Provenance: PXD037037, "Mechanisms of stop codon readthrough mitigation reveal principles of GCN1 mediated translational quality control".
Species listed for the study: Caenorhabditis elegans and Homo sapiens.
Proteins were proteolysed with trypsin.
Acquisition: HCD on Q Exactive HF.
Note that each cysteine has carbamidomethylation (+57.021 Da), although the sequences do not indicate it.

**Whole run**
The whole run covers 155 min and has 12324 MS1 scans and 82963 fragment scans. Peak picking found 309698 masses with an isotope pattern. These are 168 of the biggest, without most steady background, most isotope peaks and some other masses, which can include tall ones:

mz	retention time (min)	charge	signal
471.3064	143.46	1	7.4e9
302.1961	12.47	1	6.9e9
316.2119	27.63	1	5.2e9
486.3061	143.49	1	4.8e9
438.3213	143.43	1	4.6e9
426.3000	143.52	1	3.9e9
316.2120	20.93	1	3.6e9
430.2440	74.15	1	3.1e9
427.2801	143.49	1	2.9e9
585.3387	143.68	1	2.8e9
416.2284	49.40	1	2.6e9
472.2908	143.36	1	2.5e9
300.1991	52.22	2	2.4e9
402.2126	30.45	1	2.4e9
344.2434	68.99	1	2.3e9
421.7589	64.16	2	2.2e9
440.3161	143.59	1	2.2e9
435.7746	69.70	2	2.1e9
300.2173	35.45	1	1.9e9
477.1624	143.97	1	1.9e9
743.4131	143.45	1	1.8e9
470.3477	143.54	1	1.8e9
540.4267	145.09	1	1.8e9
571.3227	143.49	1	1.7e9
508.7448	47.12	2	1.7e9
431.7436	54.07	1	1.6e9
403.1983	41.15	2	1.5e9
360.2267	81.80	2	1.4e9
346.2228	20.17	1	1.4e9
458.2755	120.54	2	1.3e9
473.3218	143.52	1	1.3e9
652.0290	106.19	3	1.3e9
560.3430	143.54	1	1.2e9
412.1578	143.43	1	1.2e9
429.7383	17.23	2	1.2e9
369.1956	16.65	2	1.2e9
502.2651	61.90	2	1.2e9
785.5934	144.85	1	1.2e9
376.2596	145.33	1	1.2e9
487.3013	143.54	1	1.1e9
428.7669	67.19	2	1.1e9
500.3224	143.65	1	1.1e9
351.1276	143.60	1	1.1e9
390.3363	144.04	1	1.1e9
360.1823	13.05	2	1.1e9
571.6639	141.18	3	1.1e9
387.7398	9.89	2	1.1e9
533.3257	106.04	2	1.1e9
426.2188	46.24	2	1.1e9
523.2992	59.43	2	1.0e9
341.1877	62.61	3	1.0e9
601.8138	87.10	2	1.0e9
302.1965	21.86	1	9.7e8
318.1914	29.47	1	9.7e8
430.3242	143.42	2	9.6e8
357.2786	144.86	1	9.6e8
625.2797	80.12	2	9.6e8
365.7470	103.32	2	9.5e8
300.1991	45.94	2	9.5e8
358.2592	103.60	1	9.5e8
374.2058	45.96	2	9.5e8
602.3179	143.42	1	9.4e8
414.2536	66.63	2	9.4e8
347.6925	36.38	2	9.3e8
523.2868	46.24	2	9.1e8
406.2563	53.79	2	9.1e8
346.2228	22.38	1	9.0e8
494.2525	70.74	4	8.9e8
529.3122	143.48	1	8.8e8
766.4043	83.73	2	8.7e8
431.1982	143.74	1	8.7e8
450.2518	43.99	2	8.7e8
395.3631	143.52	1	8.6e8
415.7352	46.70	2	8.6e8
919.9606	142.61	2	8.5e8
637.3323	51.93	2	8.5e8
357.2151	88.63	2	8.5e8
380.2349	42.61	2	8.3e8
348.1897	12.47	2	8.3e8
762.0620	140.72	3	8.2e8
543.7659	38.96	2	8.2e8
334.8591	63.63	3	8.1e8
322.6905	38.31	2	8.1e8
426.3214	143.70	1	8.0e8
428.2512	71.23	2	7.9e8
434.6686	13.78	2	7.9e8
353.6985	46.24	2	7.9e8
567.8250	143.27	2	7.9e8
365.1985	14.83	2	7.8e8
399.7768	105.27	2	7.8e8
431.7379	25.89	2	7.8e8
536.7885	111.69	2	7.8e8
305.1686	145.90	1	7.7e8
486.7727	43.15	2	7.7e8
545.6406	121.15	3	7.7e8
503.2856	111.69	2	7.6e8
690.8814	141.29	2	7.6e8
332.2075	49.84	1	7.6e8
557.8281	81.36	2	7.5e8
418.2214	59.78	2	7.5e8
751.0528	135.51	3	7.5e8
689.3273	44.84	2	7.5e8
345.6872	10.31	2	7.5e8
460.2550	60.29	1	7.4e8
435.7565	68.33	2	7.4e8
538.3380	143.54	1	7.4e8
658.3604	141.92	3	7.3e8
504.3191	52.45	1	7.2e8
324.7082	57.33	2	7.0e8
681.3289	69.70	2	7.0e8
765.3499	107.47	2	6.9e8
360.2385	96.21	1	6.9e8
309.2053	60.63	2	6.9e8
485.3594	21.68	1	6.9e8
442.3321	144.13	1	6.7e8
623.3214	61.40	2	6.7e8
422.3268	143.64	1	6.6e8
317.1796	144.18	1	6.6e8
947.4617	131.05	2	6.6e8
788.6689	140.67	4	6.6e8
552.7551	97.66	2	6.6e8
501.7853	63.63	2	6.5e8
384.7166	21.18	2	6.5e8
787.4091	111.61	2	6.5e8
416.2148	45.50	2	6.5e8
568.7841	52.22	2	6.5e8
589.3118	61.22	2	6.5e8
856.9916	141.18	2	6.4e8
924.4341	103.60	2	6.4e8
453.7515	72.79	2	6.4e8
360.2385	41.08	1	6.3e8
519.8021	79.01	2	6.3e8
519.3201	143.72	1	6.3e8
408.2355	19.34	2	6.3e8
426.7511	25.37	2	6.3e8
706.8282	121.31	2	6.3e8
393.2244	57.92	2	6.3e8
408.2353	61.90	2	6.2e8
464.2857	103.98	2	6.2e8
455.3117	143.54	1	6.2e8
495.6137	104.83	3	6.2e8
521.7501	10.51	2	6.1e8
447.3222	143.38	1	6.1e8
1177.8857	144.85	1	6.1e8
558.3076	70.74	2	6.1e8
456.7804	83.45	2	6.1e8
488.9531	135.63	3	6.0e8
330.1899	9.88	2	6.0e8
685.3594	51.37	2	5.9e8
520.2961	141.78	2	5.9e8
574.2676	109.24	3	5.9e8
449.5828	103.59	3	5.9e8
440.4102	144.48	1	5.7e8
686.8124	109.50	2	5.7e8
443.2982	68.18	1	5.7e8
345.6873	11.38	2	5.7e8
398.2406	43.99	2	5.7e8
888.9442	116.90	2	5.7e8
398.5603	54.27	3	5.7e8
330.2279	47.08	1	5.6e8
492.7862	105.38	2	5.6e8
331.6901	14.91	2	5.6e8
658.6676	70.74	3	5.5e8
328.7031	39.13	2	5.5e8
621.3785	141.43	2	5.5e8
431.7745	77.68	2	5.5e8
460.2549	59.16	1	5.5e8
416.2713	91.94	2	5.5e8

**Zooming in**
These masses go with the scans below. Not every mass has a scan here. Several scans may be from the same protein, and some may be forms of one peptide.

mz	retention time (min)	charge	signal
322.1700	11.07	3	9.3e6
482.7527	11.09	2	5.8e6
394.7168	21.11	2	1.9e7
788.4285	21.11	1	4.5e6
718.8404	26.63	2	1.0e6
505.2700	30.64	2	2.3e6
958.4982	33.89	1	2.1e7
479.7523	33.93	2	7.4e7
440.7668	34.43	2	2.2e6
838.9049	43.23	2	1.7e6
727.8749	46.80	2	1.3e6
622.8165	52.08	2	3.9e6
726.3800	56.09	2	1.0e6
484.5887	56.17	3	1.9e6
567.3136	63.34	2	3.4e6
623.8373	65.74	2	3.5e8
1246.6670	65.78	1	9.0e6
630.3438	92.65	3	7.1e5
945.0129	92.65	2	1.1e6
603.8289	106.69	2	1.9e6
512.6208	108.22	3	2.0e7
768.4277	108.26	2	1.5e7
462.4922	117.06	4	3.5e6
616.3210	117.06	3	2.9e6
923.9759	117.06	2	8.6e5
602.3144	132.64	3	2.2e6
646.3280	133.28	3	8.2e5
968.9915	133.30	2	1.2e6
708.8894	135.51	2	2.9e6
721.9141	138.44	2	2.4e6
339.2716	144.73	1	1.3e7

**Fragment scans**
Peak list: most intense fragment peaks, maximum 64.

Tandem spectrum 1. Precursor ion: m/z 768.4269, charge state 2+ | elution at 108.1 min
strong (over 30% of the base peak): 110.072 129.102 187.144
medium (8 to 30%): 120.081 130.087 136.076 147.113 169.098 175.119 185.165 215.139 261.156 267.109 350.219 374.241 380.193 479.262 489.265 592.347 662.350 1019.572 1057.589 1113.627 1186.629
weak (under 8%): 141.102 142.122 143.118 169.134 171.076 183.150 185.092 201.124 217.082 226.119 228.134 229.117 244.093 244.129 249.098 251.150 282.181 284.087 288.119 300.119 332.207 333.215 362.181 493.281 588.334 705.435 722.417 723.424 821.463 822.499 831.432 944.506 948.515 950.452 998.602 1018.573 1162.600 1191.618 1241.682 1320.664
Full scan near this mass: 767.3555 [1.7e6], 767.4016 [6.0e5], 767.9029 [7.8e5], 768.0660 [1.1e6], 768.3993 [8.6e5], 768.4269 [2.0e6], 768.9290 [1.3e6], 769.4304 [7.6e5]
Candidate: VLHELLNEVDLNK (high)
Source protein: Probable glycerol-3-phosphate dehydrogenase, mitochondrial (gpdh-3, P90795)
Assigned peaks:
| m/z | ion |
|---|---|
| 110.072 | imm(H) |
| 129.102 | y1-H2O |
| 130.087 | y1-NH3 |
| 147.113 | y1 |
| 185.165 | a2 |
| 244.129 | y2-NH3 |
| 261.156 | y2 |
| 332.207 | b3-H2O |
| 350.219 | b3 |
| 362.181 | int(LHE-H2O) |
| 374.241 | y3 |
| 380.193 | int(LHE) |
| 479.262 | b4 |
| 489.265 | y4 |
| 493.281 | int(LHEL) |
| 588.334 | y5 |
| 592.347 | b5 |
| 662.350 | y11^2+ |
| 705.435 | b6 |
| 944.506 | y8 |
| 948.515 | b8 |
| 1057.589 | y9 |
| 1186.629 | y10 |

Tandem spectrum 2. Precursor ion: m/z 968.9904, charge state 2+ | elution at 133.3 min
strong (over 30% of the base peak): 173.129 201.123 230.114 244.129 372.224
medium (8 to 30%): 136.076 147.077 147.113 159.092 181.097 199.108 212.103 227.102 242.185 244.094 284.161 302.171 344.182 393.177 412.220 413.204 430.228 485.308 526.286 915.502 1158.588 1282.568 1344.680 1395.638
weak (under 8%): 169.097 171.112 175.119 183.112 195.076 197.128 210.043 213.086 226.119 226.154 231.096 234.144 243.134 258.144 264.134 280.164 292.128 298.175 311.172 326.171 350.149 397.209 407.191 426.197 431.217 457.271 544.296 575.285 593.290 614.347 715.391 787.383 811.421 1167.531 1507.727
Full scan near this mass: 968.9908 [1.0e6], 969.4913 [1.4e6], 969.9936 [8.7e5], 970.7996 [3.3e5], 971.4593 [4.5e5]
Candidate: TVTQYWNESLTELKPQ (high)
Source protein: Probable methylmalonate-semialdehyde/malonate-semialdehyde dehydrogenase [acylating], mitochondrial (alh-8, P52713)
Assigned peaks:
| m/z | ion |
|---|---|
| 136.076 | imm(Y) |
| 147.077 | y1 |
| 159.092 | imm(W) |
| 173.129 | a2 |
| 183.112 | b2-H2O |
| 201.123 | b2 |
| 212.103 | int(TQ-H2O) |
| 213.086 | int(TE-H2O) |
| 226.119 | y2-H2O |
| 226.154 | int(KP) |
| 227.102 | y2-NH3 |
| 230.114 | int(TQ) |
| 231.096 | int(TE) |
| 242.185 | int(LK) |
| 243.134 | int(EL) |
| 244.094 | int(NE) |
| 244.129 | y2 |
| 264.134 | int(QY-CO) |
| 284.161 | b3-H2O |
| 292.128 | int(QY) |
| 302.171 | b3 |
| 326.171 | int(LTE-H2O) |
| 344.182 | int(LTE) |
| 350.149 | int(YW) |
| 372.224 | y3 |
| 393.177 | int(TQY) |
| 412.220 | b4-H2O |
| 413.204 | b4-NH3 |
| 430.228 | b4 |
| 485.308 | y4 |
| 575.285 | b5-H2O |
| 593.290 | b5 |
| 614.347 | y5 |
| 715.391 | y6 |
| 915.502 | y8 |
| 1158.588 | y10 |
| 1344.680 | y11 |
| 1507.727 | y12 |

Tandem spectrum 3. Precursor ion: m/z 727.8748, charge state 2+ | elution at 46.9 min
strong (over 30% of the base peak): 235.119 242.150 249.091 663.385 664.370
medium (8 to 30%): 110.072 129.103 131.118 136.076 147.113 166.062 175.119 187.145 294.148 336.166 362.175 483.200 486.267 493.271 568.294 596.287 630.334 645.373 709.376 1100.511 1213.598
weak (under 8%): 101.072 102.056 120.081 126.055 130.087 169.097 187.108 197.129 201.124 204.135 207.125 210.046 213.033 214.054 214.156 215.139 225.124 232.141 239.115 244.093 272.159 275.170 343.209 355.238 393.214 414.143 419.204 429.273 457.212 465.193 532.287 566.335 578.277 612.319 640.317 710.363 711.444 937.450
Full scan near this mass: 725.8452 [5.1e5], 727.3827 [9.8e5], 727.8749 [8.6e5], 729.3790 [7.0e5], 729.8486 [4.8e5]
Candidate: IQIYNEAHPNAGK (high)
Source protein: Coiled-coil domain-containing protein mdt-28 (mdt-28, H9G301)
Assigned peaks:
| m/z | ion |
|---|---|
| 101.072 | imm(Q) |
| 102.056 | imm(E) |
| 110.072 | imm(H) |
| 129.103 | y1-H2O |
| 130.087 | y1-NH3 |
| 136.076 | imm(Y) |
| 147.113 | y1 |
| 187.108 | y2-NH3 |
| 204.135 | y2 |
| 214.156 | a2 |
| 225.124 | b2-NH3 |
| 242.150 | b2 |
| 275.170 | y3 |
| 355.238 | b3 |
| 486.267 | y5 |
| 937.450 | y9 |
| 1100.511 | y10 |
| 1213.598 | y11 |

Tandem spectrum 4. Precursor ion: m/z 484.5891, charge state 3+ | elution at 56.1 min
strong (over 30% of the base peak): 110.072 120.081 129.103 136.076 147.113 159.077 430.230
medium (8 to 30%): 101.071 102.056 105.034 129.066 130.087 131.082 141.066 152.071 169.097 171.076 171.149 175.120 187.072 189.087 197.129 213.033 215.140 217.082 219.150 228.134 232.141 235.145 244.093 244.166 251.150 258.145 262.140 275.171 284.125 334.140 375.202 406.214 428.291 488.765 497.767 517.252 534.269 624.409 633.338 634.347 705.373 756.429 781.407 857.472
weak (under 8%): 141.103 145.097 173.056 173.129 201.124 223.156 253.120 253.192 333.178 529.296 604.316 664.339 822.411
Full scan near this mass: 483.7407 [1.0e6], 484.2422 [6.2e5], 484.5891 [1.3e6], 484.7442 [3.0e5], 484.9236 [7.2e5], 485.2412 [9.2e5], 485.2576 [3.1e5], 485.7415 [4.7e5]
Candidate: TDGALHTVQVPADK (high)
Source protein: VWFA domain-containing protein (vwa-8, Q19346)
Assigned peaks:
| m/z | ion |
|---|---|
| 101.071 | imm(Q) |
| 110.072 | imm(H) |
| 129.103 | y1-H2O |
| 130.087 | y1-NH3 |
| 147.113 | y1 |
| 189.087 | a2 |
| 217.082 | b2 |
| 244.093 | int(DGA) |
| 262.140 | y2 |
| 284.125 | int(PAD) |
| 333.178 | y3 |
| 430.230 | y4 |
| 488.765 | y9-H2O^2+ |
| 497.767 | y9^2+ |
| 529.296 | y5 |
| 756.429 | y7 |
| 857.472 | y8 |
Probable second peptide in the scan: DAFVQMQK, charge 2, m/z 483.74; its peaks: b2 187.072, y2 275.171, b3 334.140, y3 406.214, y4 534.269, y5 633.338

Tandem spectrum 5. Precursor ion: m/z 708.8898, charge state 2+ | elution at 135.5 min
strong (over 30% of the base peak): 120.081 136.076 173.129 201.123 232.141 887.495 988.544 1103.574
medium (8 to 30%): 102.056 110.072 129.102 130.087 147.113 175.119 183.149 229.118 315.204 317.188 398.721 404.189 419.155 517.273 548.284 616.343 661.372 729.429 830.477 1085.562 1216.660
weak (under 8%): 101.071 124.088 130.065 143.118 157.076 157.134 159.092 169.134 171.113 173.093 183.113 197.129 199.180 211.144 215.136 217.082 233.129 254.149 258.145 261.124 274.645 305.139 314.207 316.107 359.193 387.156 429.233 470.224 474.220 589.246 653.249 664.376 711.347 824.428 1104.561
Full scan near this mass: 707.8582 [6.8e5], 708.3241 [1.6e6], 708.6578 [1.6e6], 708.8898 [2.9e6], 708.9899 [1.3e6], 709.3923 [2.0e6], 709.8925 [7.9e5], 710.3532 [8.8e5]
Candidate: SLLDTGTLVLGDGR (high)
Source protein: VWFA domain-containing protein (vwa-8, Q19346)
Assigned peaks:
| m/z | ion |
|---|---|
| 143.118 | int(LG-CO) |
| 171.113 | int(LG) |
| 173.129 | a2 |
| 175.119 | y1 |
| 183.113 | b2-H2O |
| 201.123 | b2 |
| 217.082 | int(DT) |
| 229.118 | int(LD) |
| 232.141 | y2 |
| 314.207 | b3 |
| 404.189 | y4 |
| 429.233 | b4 |
| 517.273 | y5 |
| 616.343 | y6 |
| 729.429 | y7 |
| 830.477 | y8 |
| 887.495 | y9 |
| 988.544 | y10 |
| 1085.562 | y11-H2O |
| 1103.574 | y11 |
| 1216.660 | y12 |

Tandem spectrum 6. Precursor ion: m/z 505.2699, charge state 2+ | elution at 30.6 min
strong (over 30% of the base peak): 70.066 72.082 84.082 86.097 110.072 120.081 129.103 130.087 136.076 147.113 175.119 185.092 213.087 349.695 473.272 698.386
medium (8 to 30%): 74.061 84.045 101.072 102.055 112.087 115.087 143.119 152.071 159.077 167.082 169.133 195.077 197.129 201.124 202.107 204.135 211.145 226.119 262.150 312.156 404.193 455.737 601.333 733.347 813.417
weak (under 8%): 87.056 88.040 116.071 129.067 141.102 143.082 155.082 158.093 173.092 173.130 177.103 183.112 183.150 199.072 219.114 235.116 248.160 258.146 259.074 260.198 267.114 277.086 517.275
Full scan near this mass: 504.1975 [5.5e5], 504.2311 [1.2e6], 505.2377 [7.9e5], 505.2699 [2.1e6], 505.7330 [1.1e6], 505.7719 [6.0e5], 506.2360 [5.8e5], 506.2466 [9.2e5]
Candidate: VPDPGAPQTK (high)
Source protein: VWFA domain-containing protein (vwa-8, Q19346)
Assigned peaks:
| m/z | ion |
|---|---|
| 70.066 | imm(P) |
| 72.082 | imm(V) |
| 74.061 | imm(T) |
| 84.045 | imm(Q-NH3) |
| 84.082 | imm(K-NH3) |
| 88.040 | imm(D) |
| 101.072 | imm(Q) |
| 129.103 | y1-H2O |
| 130.087 | y1-NH3 |
| 147.113 | y1 |
| 169.133 | a2 |
| 197.129 | b2 |
| 226.119 | int(PGA) |
| 248.160 | y2 |
| 312.156 | b3 |
| 349.695 | y7^2+ |
| 455.737 | y9^2+ |
| 473.272 | y4 |
| 601.333 | y6 |
| 698.386 | y7 |
| 813.417 | y8 |

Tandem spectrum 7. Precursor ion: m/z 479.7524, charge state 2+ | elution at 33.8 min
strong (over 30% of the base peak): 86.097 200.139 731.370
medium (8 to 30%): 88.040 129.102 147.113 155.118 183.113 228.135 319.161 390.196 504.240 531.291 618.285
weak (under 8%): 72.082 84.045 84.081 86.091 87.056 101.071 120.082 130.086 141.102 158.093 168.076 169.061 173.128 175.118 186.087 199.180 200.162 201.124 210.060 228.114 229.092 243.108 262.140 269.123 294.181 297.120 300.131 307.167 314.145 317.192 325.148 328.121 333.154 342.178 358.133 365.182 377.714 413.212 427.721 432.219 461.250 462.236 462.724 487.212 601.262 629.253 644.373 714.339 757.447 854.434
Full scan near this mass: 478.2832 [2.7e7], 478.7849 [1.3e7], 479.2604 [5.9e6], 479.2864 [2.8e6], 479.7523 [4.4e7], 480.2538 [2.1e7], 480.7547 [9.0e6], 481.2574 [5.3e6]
Candidate: NILNNAGDK (high)
Source protein: F-ATPase gamma subunit (CELE_Y69A2AR.18, Q95XJ0)
Assigned peaks:
| m/z | ion |
|---|---|
| 84.081 | imm(K-NH3) |
| 86.097 | imm(L/I) |
| 87.056 | a1 |
| 88.040 | imm(D) |
| 129.102 | y1-H2O |
| 130.086 | y1-NH3 |
| 147.113 | y1 |
| 158.093 | int(NA-CO) |
| 186.087 | int(NA) |
| 200.139 | a2 |
| 228.135 | b2 |
| 229.092 | int(NN) |
| 243.108 | int(NAG) |
| 262.140 | y2 |
| 300.131 | int(NNA) |
| 319.161 | y3 |
| 342.178 | int(LNN) |
| 358.133 | int(NAGD) |
| 390.196 | y4 |
| 413.212 | int(LNNA) |
| 487.212 | y5-NH3 |
| 504.240 | y5 |
| 601.262 | y6-NH3 |
| 618.285 | y6 |
| 714.339 | y7-NH3 |
| 731.370 | y7 |

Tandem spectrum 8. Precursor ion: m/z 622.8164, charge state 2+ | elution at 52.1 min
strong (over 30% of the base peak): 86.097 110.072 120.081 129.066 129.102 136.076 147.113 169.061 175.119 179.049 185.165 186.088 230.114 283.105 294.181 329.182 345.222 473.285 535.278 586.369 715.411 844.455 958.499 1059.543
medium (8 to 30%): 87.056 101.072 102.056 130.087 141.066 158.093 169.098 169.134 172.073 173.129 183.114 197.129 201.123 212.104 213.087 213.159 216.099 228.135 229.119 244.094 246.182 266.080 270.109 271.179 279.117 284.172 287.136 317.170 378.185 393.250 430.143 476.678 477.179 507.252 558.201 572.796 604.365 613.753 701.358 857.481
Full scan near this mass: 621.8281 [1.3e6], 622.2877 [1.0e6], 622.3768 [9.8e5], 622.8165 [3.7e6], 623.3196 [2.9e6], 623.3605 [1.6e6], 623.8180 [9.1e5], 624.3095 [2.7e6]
Candidate: GQTNEELQGLR (high)
Source protein: Tudor domain-containing protein (rsd-6, Q19491)
Assigned peaks:
| m/z | ion |
|---|---|
| 86.097 | imm(L/I) |
| 87.056 | imm(N) |
| 101.072 | imm(Q) |
| 102.056 | imm(E) |
| 158.093 | a2 |
| 169.061 | b2-NH3 |
| 175.119 | y1 |
| 186.088 | b2 |
| 270.109 | b3-NH3 |
| 271.179 | y2-NH3 |
| 287.136 | b3 |
| 345.222 | y3 |
| 473.285 | y4 |
| 586.369 | y5 |
| 715.411 | y6 |
| 844.455 | y7 |
| 958.499 | y8 |
| 1059.543 | y9 |

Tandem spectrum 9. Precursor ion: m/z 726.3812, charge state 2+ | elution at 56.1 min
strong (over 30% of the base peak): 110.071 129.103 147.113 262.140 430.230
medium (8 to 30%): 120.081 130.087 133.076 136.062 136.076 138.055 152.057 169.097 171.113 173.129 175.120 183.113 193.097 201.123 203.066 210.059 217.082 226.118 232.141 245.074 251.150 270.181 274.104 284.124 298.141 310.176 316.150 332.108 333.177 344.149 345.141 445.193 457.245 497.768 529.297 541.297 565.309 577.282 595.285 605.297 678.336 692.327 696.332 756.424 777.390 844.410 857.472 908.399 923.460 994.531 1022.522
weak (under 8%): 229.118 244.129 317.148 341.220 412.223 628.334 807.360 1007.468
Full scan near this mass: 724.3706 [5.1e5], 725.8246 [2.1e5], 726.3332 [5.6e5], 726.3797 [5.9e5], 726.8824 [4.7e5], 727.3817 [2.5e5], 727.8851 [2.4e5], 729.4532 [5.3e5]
The same neutral mass as scan 4, in a different charge state and at about the same time. Shared peaks include that scan's y1, y2, y3, y4, y5, y7, y8 and y9^2+.
Candidate: TDGALHTVQVPADK (high)
Source protein: VWFA domain-containing protein (vwa-8, Q19346)
Assigned peaks:
| m/z | ion |
|---|---|
| 110.071 | imm(H) |
| 129.103 | y1-H2O |
| 130.087 | y1-NH3 |
| 147.113 | y1 |
| 169.097 | int(PA) |
| 173.129 | int(TV-CO) |
| 183.113 | int(TV-H2O) |
| 201.123 | int(TV) |
| 217.082 | b2 |
| 244.129 | y2-H2O |
| 251.150 | int(LH) |
| 262.140 | y2 |
| 274.104 | b3 |
| 284.124 | int(PAD) |
| 316.150 | y3-NH3 |
| 317.148 | a4 |
| 333.177 | y3 |
| 345.141 | b4 |
| 412.223 | y4-H2O |
| 430.230 | y4 |
| 497.768 | y9^2+ |
| 529.297 | y5 |
| 595.285 | b6 |
| 696.332 | b7 |
| 756.424 | y7 |
| 777.390 | b8-H2O |
| 857.472 | y8 |
| 923.460 | b9 |
| 994.531 | y9 |
| 1022.522 | b10 |

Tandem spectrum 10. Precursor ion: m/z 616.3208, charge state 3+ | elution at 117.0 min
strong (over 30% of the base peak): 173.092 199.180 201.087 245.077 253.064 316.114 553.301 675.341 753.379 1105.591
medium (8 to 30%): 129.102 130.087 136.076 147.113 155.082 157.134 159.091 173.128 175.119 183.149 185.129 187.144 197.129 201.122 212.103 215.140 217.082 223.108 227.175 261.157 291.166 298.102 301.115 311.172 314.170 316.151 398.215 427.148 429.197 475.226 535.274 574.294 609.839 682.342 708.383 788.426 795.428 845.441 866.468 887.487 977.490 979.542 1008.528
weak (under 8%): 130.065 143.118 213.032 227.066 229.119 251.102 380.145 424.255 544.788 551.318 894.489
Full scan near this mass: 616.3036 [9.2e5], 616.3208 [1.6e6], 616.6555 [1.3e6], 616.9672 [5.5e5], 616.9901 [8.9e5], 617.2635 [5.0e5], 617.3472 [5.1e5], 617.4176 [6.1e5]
Candidate: AEDEALIPNVLFHHNK (high)
Source protein: VWFA domain-containing protein (vwa-8, Q19346)
Assigned peaks:
| m/z | ion |
|---|---|
| 129.102 | y1-H2O |
| 130.087 | y1-NH3 |
| 147.113 | y1 |
| 173.092 | a2 |
| 201.087 | b2 |
| 261.157 | y2 |
| 298.102 | b3-H2O |
| 311.172 | int(PNV) |
| 314.170 | int(EAL) |
| 316.114 | b3 |
| 398.215 | y3 |
| 424.255 | int(IPNV) |
| 427.148 | b4-H2O |
| 429.197 | int(DEAL) |
| 535.274 | y4 |
| 544.788 | y9-NH3^2+ |
| 553.301 | y9^2+ |
| 609.839 | y10^2+ |
| 682.342 | y5 |
| 708.383 | int(PNVLFH) |
| 795.428 | y6 |
| 894.489 | y7 |
| 1008.528 | y8 |
| 1105.591 | y9 |

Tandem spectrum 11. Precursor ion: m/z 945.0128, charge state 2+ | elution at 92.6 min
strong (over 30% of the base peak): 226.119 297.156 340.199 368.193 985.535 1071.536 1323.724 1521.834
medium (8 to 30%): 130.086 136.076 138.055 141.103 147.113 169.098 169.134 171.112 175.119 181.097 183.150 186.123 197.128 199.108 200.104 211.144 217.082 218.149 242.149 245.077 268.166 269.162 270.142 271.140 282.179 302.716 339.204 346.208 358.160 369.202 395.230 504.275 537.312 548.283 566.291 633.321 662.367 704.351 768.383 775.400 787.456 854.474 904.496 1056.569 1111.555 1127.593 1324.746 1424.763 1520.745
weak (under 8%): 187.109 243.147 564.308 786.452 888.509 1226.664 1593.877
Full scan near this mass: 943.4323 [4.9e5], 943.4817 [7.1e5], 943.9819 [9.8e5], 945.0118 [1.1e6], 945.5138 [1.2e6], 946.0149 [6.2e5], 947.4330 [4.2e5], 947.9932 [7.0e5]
Candidate: PAGAAPTPVAAPIAAESAGAAK (high)
Source protein: Zinc finger CCCH domain-containing protein 14 (sut-2, Q95XU6)
Assigned peaks:
| m/z | ion |
|---|---|
| 130.086 | y1-NH3 |
| 141.103 | a2 |
| 147.113 | y1 |
| 169.098 | b2 |
| 169.134 | int(PV-CO) |
| 171.112 | int(VA) |
| 181.097 | int(PT-H2O) |
| 183.150 | int(PI-CO) |
| 197.128 | int(PV) |
| 199.108 | int(PT) |
| 200.104 | int(AGA) |
| 211.144 | int(PI) |
| 217.082 | int(ES) |
| 218.149 | y2 |
| 226.119 | b3 |
| 242.149 | int(VAA) |
| 268.166 | int(PVA) |
| 269.162 | a4 |
| 271.140 | int(AGAA) |
| 282.179 | int(API) |
| 297.156 | b4 |
| 339.204 | int(PVAA) |
| 340.199 | a5 |
| 346.208 | y4 |
| 368.193 | b5 |
| 395.230 | int(PTPV) |
| 504.275 | y6 |
| 548.283 | b7-H2O |
| 564.308 | y13^2+ |
| 566.291 | b7 |
| 633.321 | y7 |
| 662.367 | y15^2+ |
| 704.351 | y8 |
| 775.400 | y9 |
| 904.496 | b11 |
| 985.535 | y11 |
| 1056.569 | y12 |
| 1127.593 | y13 |
| 1226.664 | y14 |
| 1323.724 | y15 |
| 1424.763 | y16 |
| 1521.834 | y17 |

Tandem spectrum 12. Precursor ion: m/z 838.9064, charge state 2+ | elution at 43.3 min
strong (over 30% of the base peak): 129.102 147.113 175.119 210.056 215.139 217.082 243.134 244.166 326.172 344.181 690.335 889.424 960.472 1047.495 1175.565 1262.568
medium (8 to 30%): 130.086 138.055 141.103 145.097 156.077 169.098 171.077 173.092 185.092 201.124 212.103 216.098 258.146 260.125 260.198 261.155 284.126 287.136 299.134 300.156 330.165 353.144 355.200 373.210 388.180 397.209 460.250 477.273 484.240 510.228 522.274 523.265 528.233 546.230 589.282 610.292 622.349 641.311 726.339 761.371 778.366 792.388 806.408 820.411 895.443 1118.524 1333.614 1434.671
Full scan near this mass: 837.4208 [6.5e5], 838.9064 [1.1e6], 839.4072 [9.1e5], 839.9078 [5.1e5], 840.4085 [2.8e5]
Candidate: IETASGASAGAATSEEPK (high)
Source protein: Zinc finger CCCH domain-containing protein 14 (sut-2, Q95XU6)
Assigned peaks:
| m/z | ion |
|---|---|
| 129.102 | y1-H2O |
| 130.086 | y1-NH3 |
| 145.097 | int(TA-CO) |
| 147.113 | y1 |
| 173.092 | int(TA) |
| 215.139 | a2 |
| 216.098 | int(ASG) |
| 217.082 | int(SE) |
| 243.134 | b2 |
| 244.166 | y2 |
| 260.125 | int(TAS) |
| 287.136 | int(ASGA) |
| 326.172 | b3-H2O |
| 344.181 | b3 |
| 355.200 | y3-H2O |
| 373.210 | y3 |
| 397.209 | b4-H2O |
| 484.240 | b5-H2O |
| 589.282 | y5 |
| 690.335 | y6 |
| 761.371 | y7 |
| 889.424 | y9 |
| 960.472 | y10 |
| 1047.495 | y11 |
| 1118.524 | y12 |
| 1175.565 | b14 |
| 1262.568 | y14 |
| 1333.614 | y15 |
| 1434.671 | y16 |

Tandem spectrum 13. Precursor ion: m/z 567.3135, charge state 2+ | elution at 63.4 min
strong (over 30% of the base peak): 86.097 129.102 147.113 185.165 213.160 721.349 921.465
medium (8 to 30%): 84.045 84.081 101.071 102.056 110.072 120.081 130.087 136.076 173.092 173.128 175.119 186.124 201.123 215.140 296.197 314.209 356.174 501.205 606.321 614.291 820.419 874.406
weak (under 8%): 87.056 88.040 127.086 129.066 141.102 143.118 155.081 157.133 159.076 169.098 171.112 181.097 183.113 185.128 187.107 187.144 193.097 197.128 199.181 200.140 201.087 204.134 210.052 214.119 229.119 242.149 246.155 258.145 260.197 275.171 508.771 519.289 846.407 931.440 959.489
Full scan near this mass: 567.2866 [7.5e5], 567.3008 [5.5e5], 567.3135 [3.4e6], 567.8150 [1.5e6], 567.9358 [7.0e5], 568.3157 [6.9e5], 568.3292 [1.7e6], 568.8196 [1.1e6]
Candidate: VLTVDSSGSIR (high)
Source protein: VWFA domain-containing protein (vwa-8, Q19346)
Assigned peaks:
| m/z | ion |
|---|---|
| 86.097 | imm(L/I) |
| 88.040 | imm(D) |
| 173.128 | int(TV-CO) |
| 175.119 | y1 |
| 183.113 | int(TV-H2O) |
| 185.165 | a2 |
| 187.144 | int(LT-CO) |
| 197.128 | int(LT-H2O) |
| 201.123 | int(TV) |
| 213.160 | b2 |
| 215.140 | int(LT) |
| 258.145 | int(GSI) |
| 296.197 | b3-H2O |
| 314.209 | b3 |
| 508.771 | y10-H2O^2+ |
| 519.289 | y5 |
| 606.321 | y6 |
| 721.349 | y7 |
| 820.419 | y8 |
| 921.465 | y9 |

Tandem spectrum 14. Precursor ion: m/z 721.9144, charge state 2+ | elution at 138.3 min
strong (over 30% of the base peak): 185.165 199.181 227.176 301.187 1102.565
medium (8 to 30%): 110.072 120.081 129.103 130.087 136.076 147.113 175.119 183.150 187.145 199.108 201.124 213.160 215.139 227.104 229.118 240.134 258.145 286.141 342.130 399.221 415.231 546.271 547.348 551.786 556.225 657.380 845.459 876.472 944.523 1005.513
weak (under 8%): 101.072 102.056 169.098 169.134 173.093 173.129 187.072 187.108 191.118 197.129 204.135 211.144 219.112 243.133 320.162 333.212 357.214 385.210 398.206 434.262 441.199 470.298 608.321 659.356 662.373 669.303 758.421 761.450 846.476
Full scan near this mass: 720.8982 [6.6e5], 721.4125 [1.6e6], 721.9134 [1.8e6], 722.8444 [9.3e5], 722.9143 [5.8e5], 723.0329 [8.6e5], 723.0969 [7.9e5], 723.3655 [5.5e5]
Candidate: unknown

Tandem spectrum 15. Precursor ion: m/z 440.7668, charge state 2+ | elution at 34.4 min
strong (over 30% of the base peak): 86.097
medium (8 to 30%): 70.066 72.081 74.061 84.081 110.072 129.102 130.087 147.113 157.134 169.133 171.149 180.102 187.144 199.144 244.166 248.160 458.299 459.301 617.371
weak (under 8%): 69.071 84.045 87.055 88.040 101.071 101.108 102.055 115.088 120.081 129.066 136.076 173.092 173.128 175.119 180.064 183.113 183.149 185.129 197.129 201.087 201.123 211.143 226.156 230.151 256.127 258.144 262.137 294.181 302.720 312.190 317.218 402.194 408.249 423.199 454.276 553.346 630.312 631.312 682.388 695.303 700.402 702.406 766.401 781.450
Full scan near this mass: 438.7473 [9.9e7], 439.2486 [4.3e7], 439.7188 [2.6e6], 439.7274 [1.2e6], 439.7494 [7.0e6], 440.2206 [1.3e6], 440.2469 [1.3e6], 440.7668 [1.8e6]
Candidate: VVEVHGLK (high)
Source protein: Probable glycerol-3-phosphate dehydrogenase, mitochondrial (gpdh-3, P90795)
Assigned peaks:
| m/z | ion |
|---|---|
| 72.081 | imm(V) |
| 84.045 | imm(E-H2O) |
| 84.081 | imm(K-NH3) |
| 86.097 | imm(L/I) |
| 101.108 | imm(K) |
| 102.055 | imm(E) |
| 110.072 | imm(H) |
| 129.102 | y1-H2O |
| 130.087 | y1-NH3 |
| 147.113 | y1 |
| 171.149 | a2 |
| 199.144 | b2 |
| 317.218 | y3 |
| 423.199 | int(EVHG) |
| 454.276 | y4 |
| 553.346 | y5 |
| 682.388 | y6 |
| 781.450 | y7 |

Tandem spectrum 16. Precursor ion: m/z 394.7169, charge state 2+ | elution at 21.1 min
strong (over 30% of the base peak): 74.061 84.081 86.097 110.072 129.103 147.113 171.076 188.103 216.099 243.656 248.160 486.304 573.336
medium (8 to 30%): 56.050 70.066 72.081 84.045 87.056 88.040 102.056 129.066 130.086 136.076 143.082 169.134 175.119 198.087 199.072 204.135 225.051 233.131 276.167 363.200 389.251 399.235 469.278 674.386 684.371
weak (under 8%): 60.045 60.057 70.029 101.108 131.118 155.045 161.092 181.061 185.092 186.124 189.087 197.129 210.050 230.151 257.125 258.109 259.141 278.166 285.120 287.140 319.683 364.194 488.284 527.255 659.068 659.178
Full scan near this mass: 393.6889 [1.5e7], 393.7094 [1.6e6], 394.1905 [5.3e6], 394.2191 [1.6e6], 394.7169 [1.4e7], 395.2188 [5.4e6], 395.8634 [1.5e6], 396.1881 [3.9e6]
Candidate: NTSPLTR (high)
Source protein: Probable methylmalonate-semialdehyde/malonate-semialdehyde dehydrogenase [acylating], mitochondrial (alh-8, P52713)
Assigned peaks:
| m/z | ion |
|---|---|
| 60.045 | imm(S) |
| 70.066 | imm(P) |
| 74.061 | imm(T) |
| 86.097 | imm(L/I) |
| 87.056 | a1 |
| 161.092 | int(TS-CO) |
| 171.076 | int(TS-H2O) |
| 175.119 | y1 |
| 185.092 | int(SP) |
| 188.103 | a2 |
| 189.087 | int(TS) |
| 198.087 | b2-H2O |
| 199.072 | b2-NH3 |
| 216.099 | b2 |
| 243.656 | y4^2+ |
| 259.141 | y2-NH3 |
| 276.167 | y2 |
| 278.166 | y5-H2O^2+ |
| 285.120 | b3-H2O |
| 389.251 | y3 |
| 469.278 | y4-NH3 |
| 486.304 | y4 |
| 573.336 | y5 |
| 674.386 | y6 |

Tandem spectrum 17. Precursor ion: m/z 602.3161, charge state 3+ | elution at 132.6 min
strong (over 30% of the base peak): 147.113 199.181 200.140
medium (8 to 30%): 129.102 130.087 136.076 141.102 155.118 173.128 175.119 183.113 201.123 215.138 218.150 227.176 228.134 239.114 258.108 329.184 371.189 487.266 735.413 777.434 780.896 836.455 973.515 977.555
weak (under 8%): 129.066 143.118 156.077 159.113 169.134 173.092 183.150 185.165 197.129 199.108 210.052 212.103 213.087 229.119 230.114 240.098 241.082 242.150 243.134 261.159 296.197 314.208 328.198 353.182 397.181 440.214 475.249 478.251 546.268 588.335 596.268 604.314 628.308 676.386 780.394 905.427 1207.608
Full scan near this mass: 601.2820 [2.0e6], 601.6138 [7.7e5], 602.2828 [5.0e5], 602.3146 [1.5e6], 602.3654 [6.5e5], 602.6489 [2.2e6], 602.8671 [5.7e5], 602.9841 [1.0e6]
Candidate: NIQELSFHTFLEQAK (high)
Source protein: VWFA domain-containing protein (vwa-8, Q19346)
Assigned peaks:
| m/z | ion |
|---|---|
| 129.102 | y1-H2O |
| 130.087 | y1-NH3 |
| 147.113 | y1 |
| 200.140 | a2 |
| 201.123 | y2-NH3 |
| 218.150 | y2 |
| 228.134 | b2 |
| 328.198 | a3 |
| 329.184 | y3-NH3 |
| 475.249 | y4 |
| 478.251 | y8-H2O^2+ |
| 487.266 | y8^2+ |
| 588.335 | y5 |
| 604.314 | y10^2+ |
| 735.413 | y6 |
| 780.394 | y13-H2O^2+ |
| 780.896 | y13-NH3^2+ |
| 836.455 | y7 |
| 973.515 | y8 |
| 1207.608 | y10 |

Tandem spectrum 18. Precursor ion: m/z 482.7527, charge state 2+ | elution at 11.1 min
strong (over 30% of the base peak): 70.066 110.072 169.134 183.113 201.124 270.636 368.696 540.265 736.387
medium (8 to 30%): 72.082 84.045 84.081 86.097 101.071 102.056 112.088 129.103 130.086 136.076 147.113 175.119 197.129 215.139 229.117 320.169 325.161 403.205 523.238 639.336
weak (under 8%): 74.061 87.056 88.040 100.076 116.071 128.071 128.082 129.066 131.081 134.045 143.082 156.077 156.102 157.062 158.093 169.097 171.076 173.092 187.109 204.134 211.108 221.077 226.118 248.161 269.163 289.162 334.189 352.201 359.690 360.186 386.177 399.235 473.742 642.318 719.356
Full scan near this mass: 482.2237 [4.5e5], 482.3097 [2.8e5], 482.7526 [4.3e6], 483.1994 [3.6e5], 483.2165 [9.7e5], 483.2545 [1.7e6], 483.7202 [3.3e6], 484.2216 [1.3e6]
Candidate: EVPVHNNR (high)
Source protein: Zinc finger protein-like 1 homolog (Y45G12B.2, Q9N4Y9)
Assigned peaks:
| m/z | ion |
|---|---|
| 70.066 | imm(P) |
| 72.082 | imm(V) |
| 84.045 | imm(E-H2O) |
| 87.056 | imm(N) |
| 102.056 | a1 |
| 110.072 | imm(H) |
| 112.088 | imm(R-NH3) |
| 158.093 | y1-NH3 |
| 169.134 | int(VP-CO) |
| 175.119 | y1 |
| 197.129 | int(VP) |
| 201.124 | a2 |
| 211.108 | b2-H2O |
| 229.117 | b2 |
| 270.636 | y4^2+ |
| 289.162 | y2 |
| 320.169 | y5^2+ |
| 334.189 | int(PVH) |
| 360.186 | y6-NH3^2+ |
| 368.696 | y6^2+ |
| 386.177 | y3-NH3 |
| 403.205 | y3 |
| 473.742 | p-H2O^2+ |
| 523.238 | y4-NH3 |
| 540.265 | y4 |
| 639.336 | y5 |
| 719.356 | y6-NH3 |
| 736.387 | y6 |

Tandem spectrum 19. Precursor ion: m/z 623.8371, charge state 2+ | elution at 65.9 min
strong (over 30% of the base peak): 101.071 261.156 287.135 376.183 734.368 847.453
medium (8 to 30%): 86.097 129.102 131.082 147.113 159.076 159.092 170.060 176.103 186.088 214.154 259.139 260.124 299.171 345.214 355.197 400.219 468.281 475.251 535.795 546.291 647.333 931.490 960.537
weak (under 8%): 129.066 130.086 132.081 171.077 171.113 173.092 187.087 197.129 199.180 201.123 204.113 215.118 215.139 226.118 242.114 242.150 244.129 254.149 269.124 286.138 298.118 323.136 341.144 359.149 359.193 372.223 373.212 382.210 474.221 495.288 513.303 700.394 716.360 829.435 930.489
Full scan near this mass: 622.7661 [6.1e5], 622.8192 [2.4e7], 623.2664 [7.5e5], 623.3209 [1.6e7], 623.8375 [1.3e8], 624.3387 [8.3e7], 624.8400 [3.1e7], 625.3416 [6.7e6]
Candidate: TGQLLSTAVDNK (high)
Source protein: Small ribosomal subunit protein uS13 (rps-18, O18240)
Assigned peaks:
| m/z | ion |
|---|---|
| 86.097 | imm(L/I) |
| 101.071 | imm(Q) |
| 129.102 | y1-H2O |
| 130.086 | y1-NH3 |
| 131.082 | a2 |
| 147.113 | y1 |
| 159.076 | b2 |
| 171.113 | int(AV) |
| 173.092 | int(TA) |
| 186.088 | int(GQ) |
| 201.123 | int(LS) |
| 214.154 | int(QL-CO) |
| 242.114 | int(STA-H2O) |
| 242.150 | int(QL) |
| 244.129 | y2-NH3 |
| 259.139 | a3 |
| 260.124 | int(STA) |
| 261.156 | y2 |
| 269.124 | b3-H2O |
| 286.138 | int(AVD) |
| 287.135 | b3 |
| 299.171 | int(GQL) |
| 359.193 | int(STAV) |
| 372.223 | a4 |
| 376.183 | y3 |
| 382.210 | b4-H2O |
| 400.219 | b4 |
| 475.251 | y4 |
| 495.288 | b5-H2O |
| 513.303 | b5 |
| 535.795 | y10-H2O^2+ |
| 546.291 | y5 |
| 647.333 | y6 |
| 716.360 | y7-H2O |
| 734.368 | y7 |
| 829.435 | y8-H2O |
| 847.453 | y8 |
| 960.537 | y9 |

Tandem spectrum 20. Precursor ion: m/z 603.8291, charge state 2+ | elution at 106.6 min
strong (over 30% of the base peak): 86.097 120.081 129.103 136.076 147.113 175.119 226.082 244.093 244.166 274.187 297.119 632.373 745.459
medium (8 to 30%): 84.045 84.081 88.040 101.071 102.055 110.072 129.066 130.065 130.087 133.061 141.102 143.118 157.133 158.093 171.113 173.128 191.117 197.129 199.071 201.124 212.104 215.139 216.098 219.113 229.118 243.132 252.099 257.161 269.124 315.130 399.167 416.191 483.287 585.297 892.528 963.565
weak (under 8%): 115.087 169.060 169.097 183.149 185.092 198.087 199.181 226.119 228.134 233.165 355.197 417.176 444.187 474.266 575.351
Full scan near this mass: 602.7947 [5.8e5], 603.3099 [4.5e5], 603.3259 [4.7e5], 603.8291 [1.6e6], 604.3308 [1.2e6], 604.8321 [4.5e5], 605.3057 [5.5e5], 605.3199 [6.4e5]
Candidate: ENAFLGSTLVR (high)
Source protein: VWFA domain-containing protein (vwa-8, Q19346)
Assigned peaks:
| m/z | ion |
|---|---|
| 84.045 | imm(E-H2O) |
| 86.097 | imm(L/I) |
| 102.055 | a1 |
| 120.081 | imm(F) |
| 143.118 | int(LG-CO) |
| 158.093 | y1-NH3 |
| 171.113 | int(LG) |
| 175.119 | y1 |
| 191.117 | int(AF-CO) |
| 197.129 | int(TL-H2O) |
| 215.139 | int(TL) |
| 216.098 | a2 |
| 219.113 | int(AF) |
| 226.082 | b2-H2O |
| 244.093 | b2 |
| 257.161 | y2-NH3 |
| 274.187 | y2 |
| 297.119 | b3-H2O |
| 315.130 | b3 |
| 444.187 | b4-H2O |
| 575.351 | y5 |
| 632.373 | y6 |
| 745.459 | y7 |
| 892.528 | y8 |
| 963.565 | y9 |

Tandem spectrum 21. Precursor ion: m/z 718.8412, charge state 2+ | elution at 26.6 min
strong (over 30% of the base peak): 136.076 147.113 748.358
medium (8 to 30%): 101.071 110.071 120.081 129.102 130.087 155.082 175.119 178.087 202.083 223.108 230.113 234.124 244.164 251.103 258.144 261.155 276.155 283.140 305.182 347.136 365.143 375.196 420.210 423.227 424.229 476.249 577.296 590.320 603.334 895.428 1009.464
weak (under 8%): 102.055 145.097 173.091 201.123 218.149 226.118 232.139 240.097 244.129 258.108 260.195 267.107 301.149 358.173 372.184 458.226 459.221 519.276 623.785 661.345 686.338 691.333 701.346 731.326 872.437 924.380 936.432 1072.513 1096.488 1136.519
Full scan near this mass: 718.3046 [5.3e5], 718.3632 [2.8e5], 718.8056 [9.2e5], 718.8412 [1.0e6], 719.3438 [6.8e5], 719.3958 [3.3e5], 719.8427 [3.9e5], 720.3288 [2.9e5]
Candidate: ATQAEM(ox)QAAVDSAK (high)
Source protein: Probable methylmalonate-semialdehyde/malonate-semialdehyde dehydrogenase [acylating], mitochondrial (alh-8, P52713)
Assigned peaks:
| m/z | ion |
|---|---|
| 101.071 | imm(Q) |
| 102.055 | imm(E) |
| 129.102 | y1-H2O |
| 130.087 | y1-NH3 |
| 145.097 | a2 |
| 147.113 | y1 |
| 155.082 | b2-H2O |
| 173.091 | b2 |
| 201.123 | y2-NH3 |
| 218.149 | y2 |
| 283.140 | b3-H2O |
| 301.149 | b3 |
| 305.182 | y3 |
| 347.136 | int(M(ox)QA) |
| 372.184 | b4 |
| 420.210 | y4 |
| 519.276 | y5 |
| 590.320 | y6 |
| 623.785 | y12-H2O^2+ |
| 661.345 | y7 |
| 936.432 | y9 |
| 1136.519 | y11 |

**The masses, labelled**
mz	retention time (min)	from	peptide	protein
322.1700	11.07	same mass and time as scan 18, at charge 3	EVPVHNNR	Y45G12B.2
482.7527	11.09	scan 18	EVPVHNNR	Y45G12B.2
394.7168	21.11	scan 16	NTSPLTR	alh-8
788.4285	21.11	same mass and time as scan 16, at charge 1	NTSPLTR	alh-8
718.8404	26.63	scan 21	ATQAEM(ox)QAAVDSAK	alh-8
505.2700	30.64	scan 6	VPDPGAPQTK	vwa-8
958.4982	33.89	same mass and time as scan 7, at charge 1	NILNNAGDK	F-ATPase gamma subunit (Q95XJ0)
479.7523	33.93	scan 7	NILNNAGDK	F-ATPase gamma subunit (Q95XJ0)
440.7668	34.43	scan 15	VVEVHGLK	gpdh-3
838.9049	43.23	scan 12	IETASGASAGAATSEEPK	sut-2
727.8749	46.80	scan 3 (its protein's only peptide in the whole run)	IQIYNEAHPNAGK	mdt-28 (rests on one peptide)
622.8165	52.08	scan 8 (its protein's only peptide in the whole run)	GQTNEELQGLR	rsd-6 (rests on one peptide)
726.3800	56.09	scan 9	TDGALHTVQVPADK	vwa-8
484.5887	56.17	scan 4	TDGALHTVQVPADK	vwa-8
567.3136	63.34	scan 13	VLTVDSSGSIR	vwa-8
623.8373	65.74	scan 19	TGQLLSTAVDNK	rps-18
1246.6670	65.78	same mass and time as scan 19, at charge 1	TGQLLSTAVDNK	rps-18
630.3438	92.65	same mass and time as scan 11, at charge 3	PAGAAPTPVAAPIAAESAGAAK	sut-2
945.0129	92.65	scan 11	PAGAAPTPVAAPIAAESAGAAK	sut-2
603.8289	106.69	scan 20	ENAFLGSTLVR	vwa-8
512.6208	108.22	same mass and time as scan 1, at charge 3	VLHELLNEVDLNK	gpdh-3
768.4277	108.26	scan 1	VLHELLNEVDLNK	gpdh-3
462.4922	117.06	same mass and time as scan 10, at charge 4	AEDEALIPNVLFHHNK	vwa-8
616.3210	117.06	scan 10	AEDEALIPNVLFHHNK	vwa-8
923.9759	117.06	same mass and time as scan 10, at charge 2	AEDEALIPNVLFHHNK	vwa-8
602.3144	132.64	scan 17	NIQELSFHTFLEQAK	vwa-8
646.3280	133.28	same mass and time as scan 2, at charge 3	TVTQYWNESLTELKPQ	alh-8
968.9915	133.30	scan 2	TVTQYWNESLTELKPQ	alh-8
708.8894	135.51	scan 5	SLLDTGTLVLGDGR	vwa-8
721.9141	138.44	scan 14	not assigned	-
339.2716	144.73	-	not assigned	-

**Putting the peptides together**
- Scans 1 and 15: 2 peptides of Probable glycerol-3-phosphate dehydrogenase, mitochondrial (gpdh-3, P90795). These scans cover residues 452-459 and 664-676 of its 722 residues.
- Scans 2, 16 and 21: 3 peptides of Probable methylmalonate-semialdehyde/malonate-semialdehyde dehydrogenase [acylating], mitochondrial (alh-8, P52713). These scans cover residues 64-77, 85-91 and 501-516 of its 523 residues.
- Scans 4, 5, 6, 9, 10, 13, 17 and 20: 7 peptides of VWFA domain-containing protein (vwa-8, Q19346). These scans cover residues 238-252, 346-359, 686-701, 805-818, 1312-1322, 1393-1403 and 1601-1610 of its 1804 residues.
- Scans 11 and 12: 2 peptides of Zinc finger CCCH domain-containing protein 14 (sut-2, Q95XU6). These scans cover residues 363-380 and 710-731 of its 740 residues.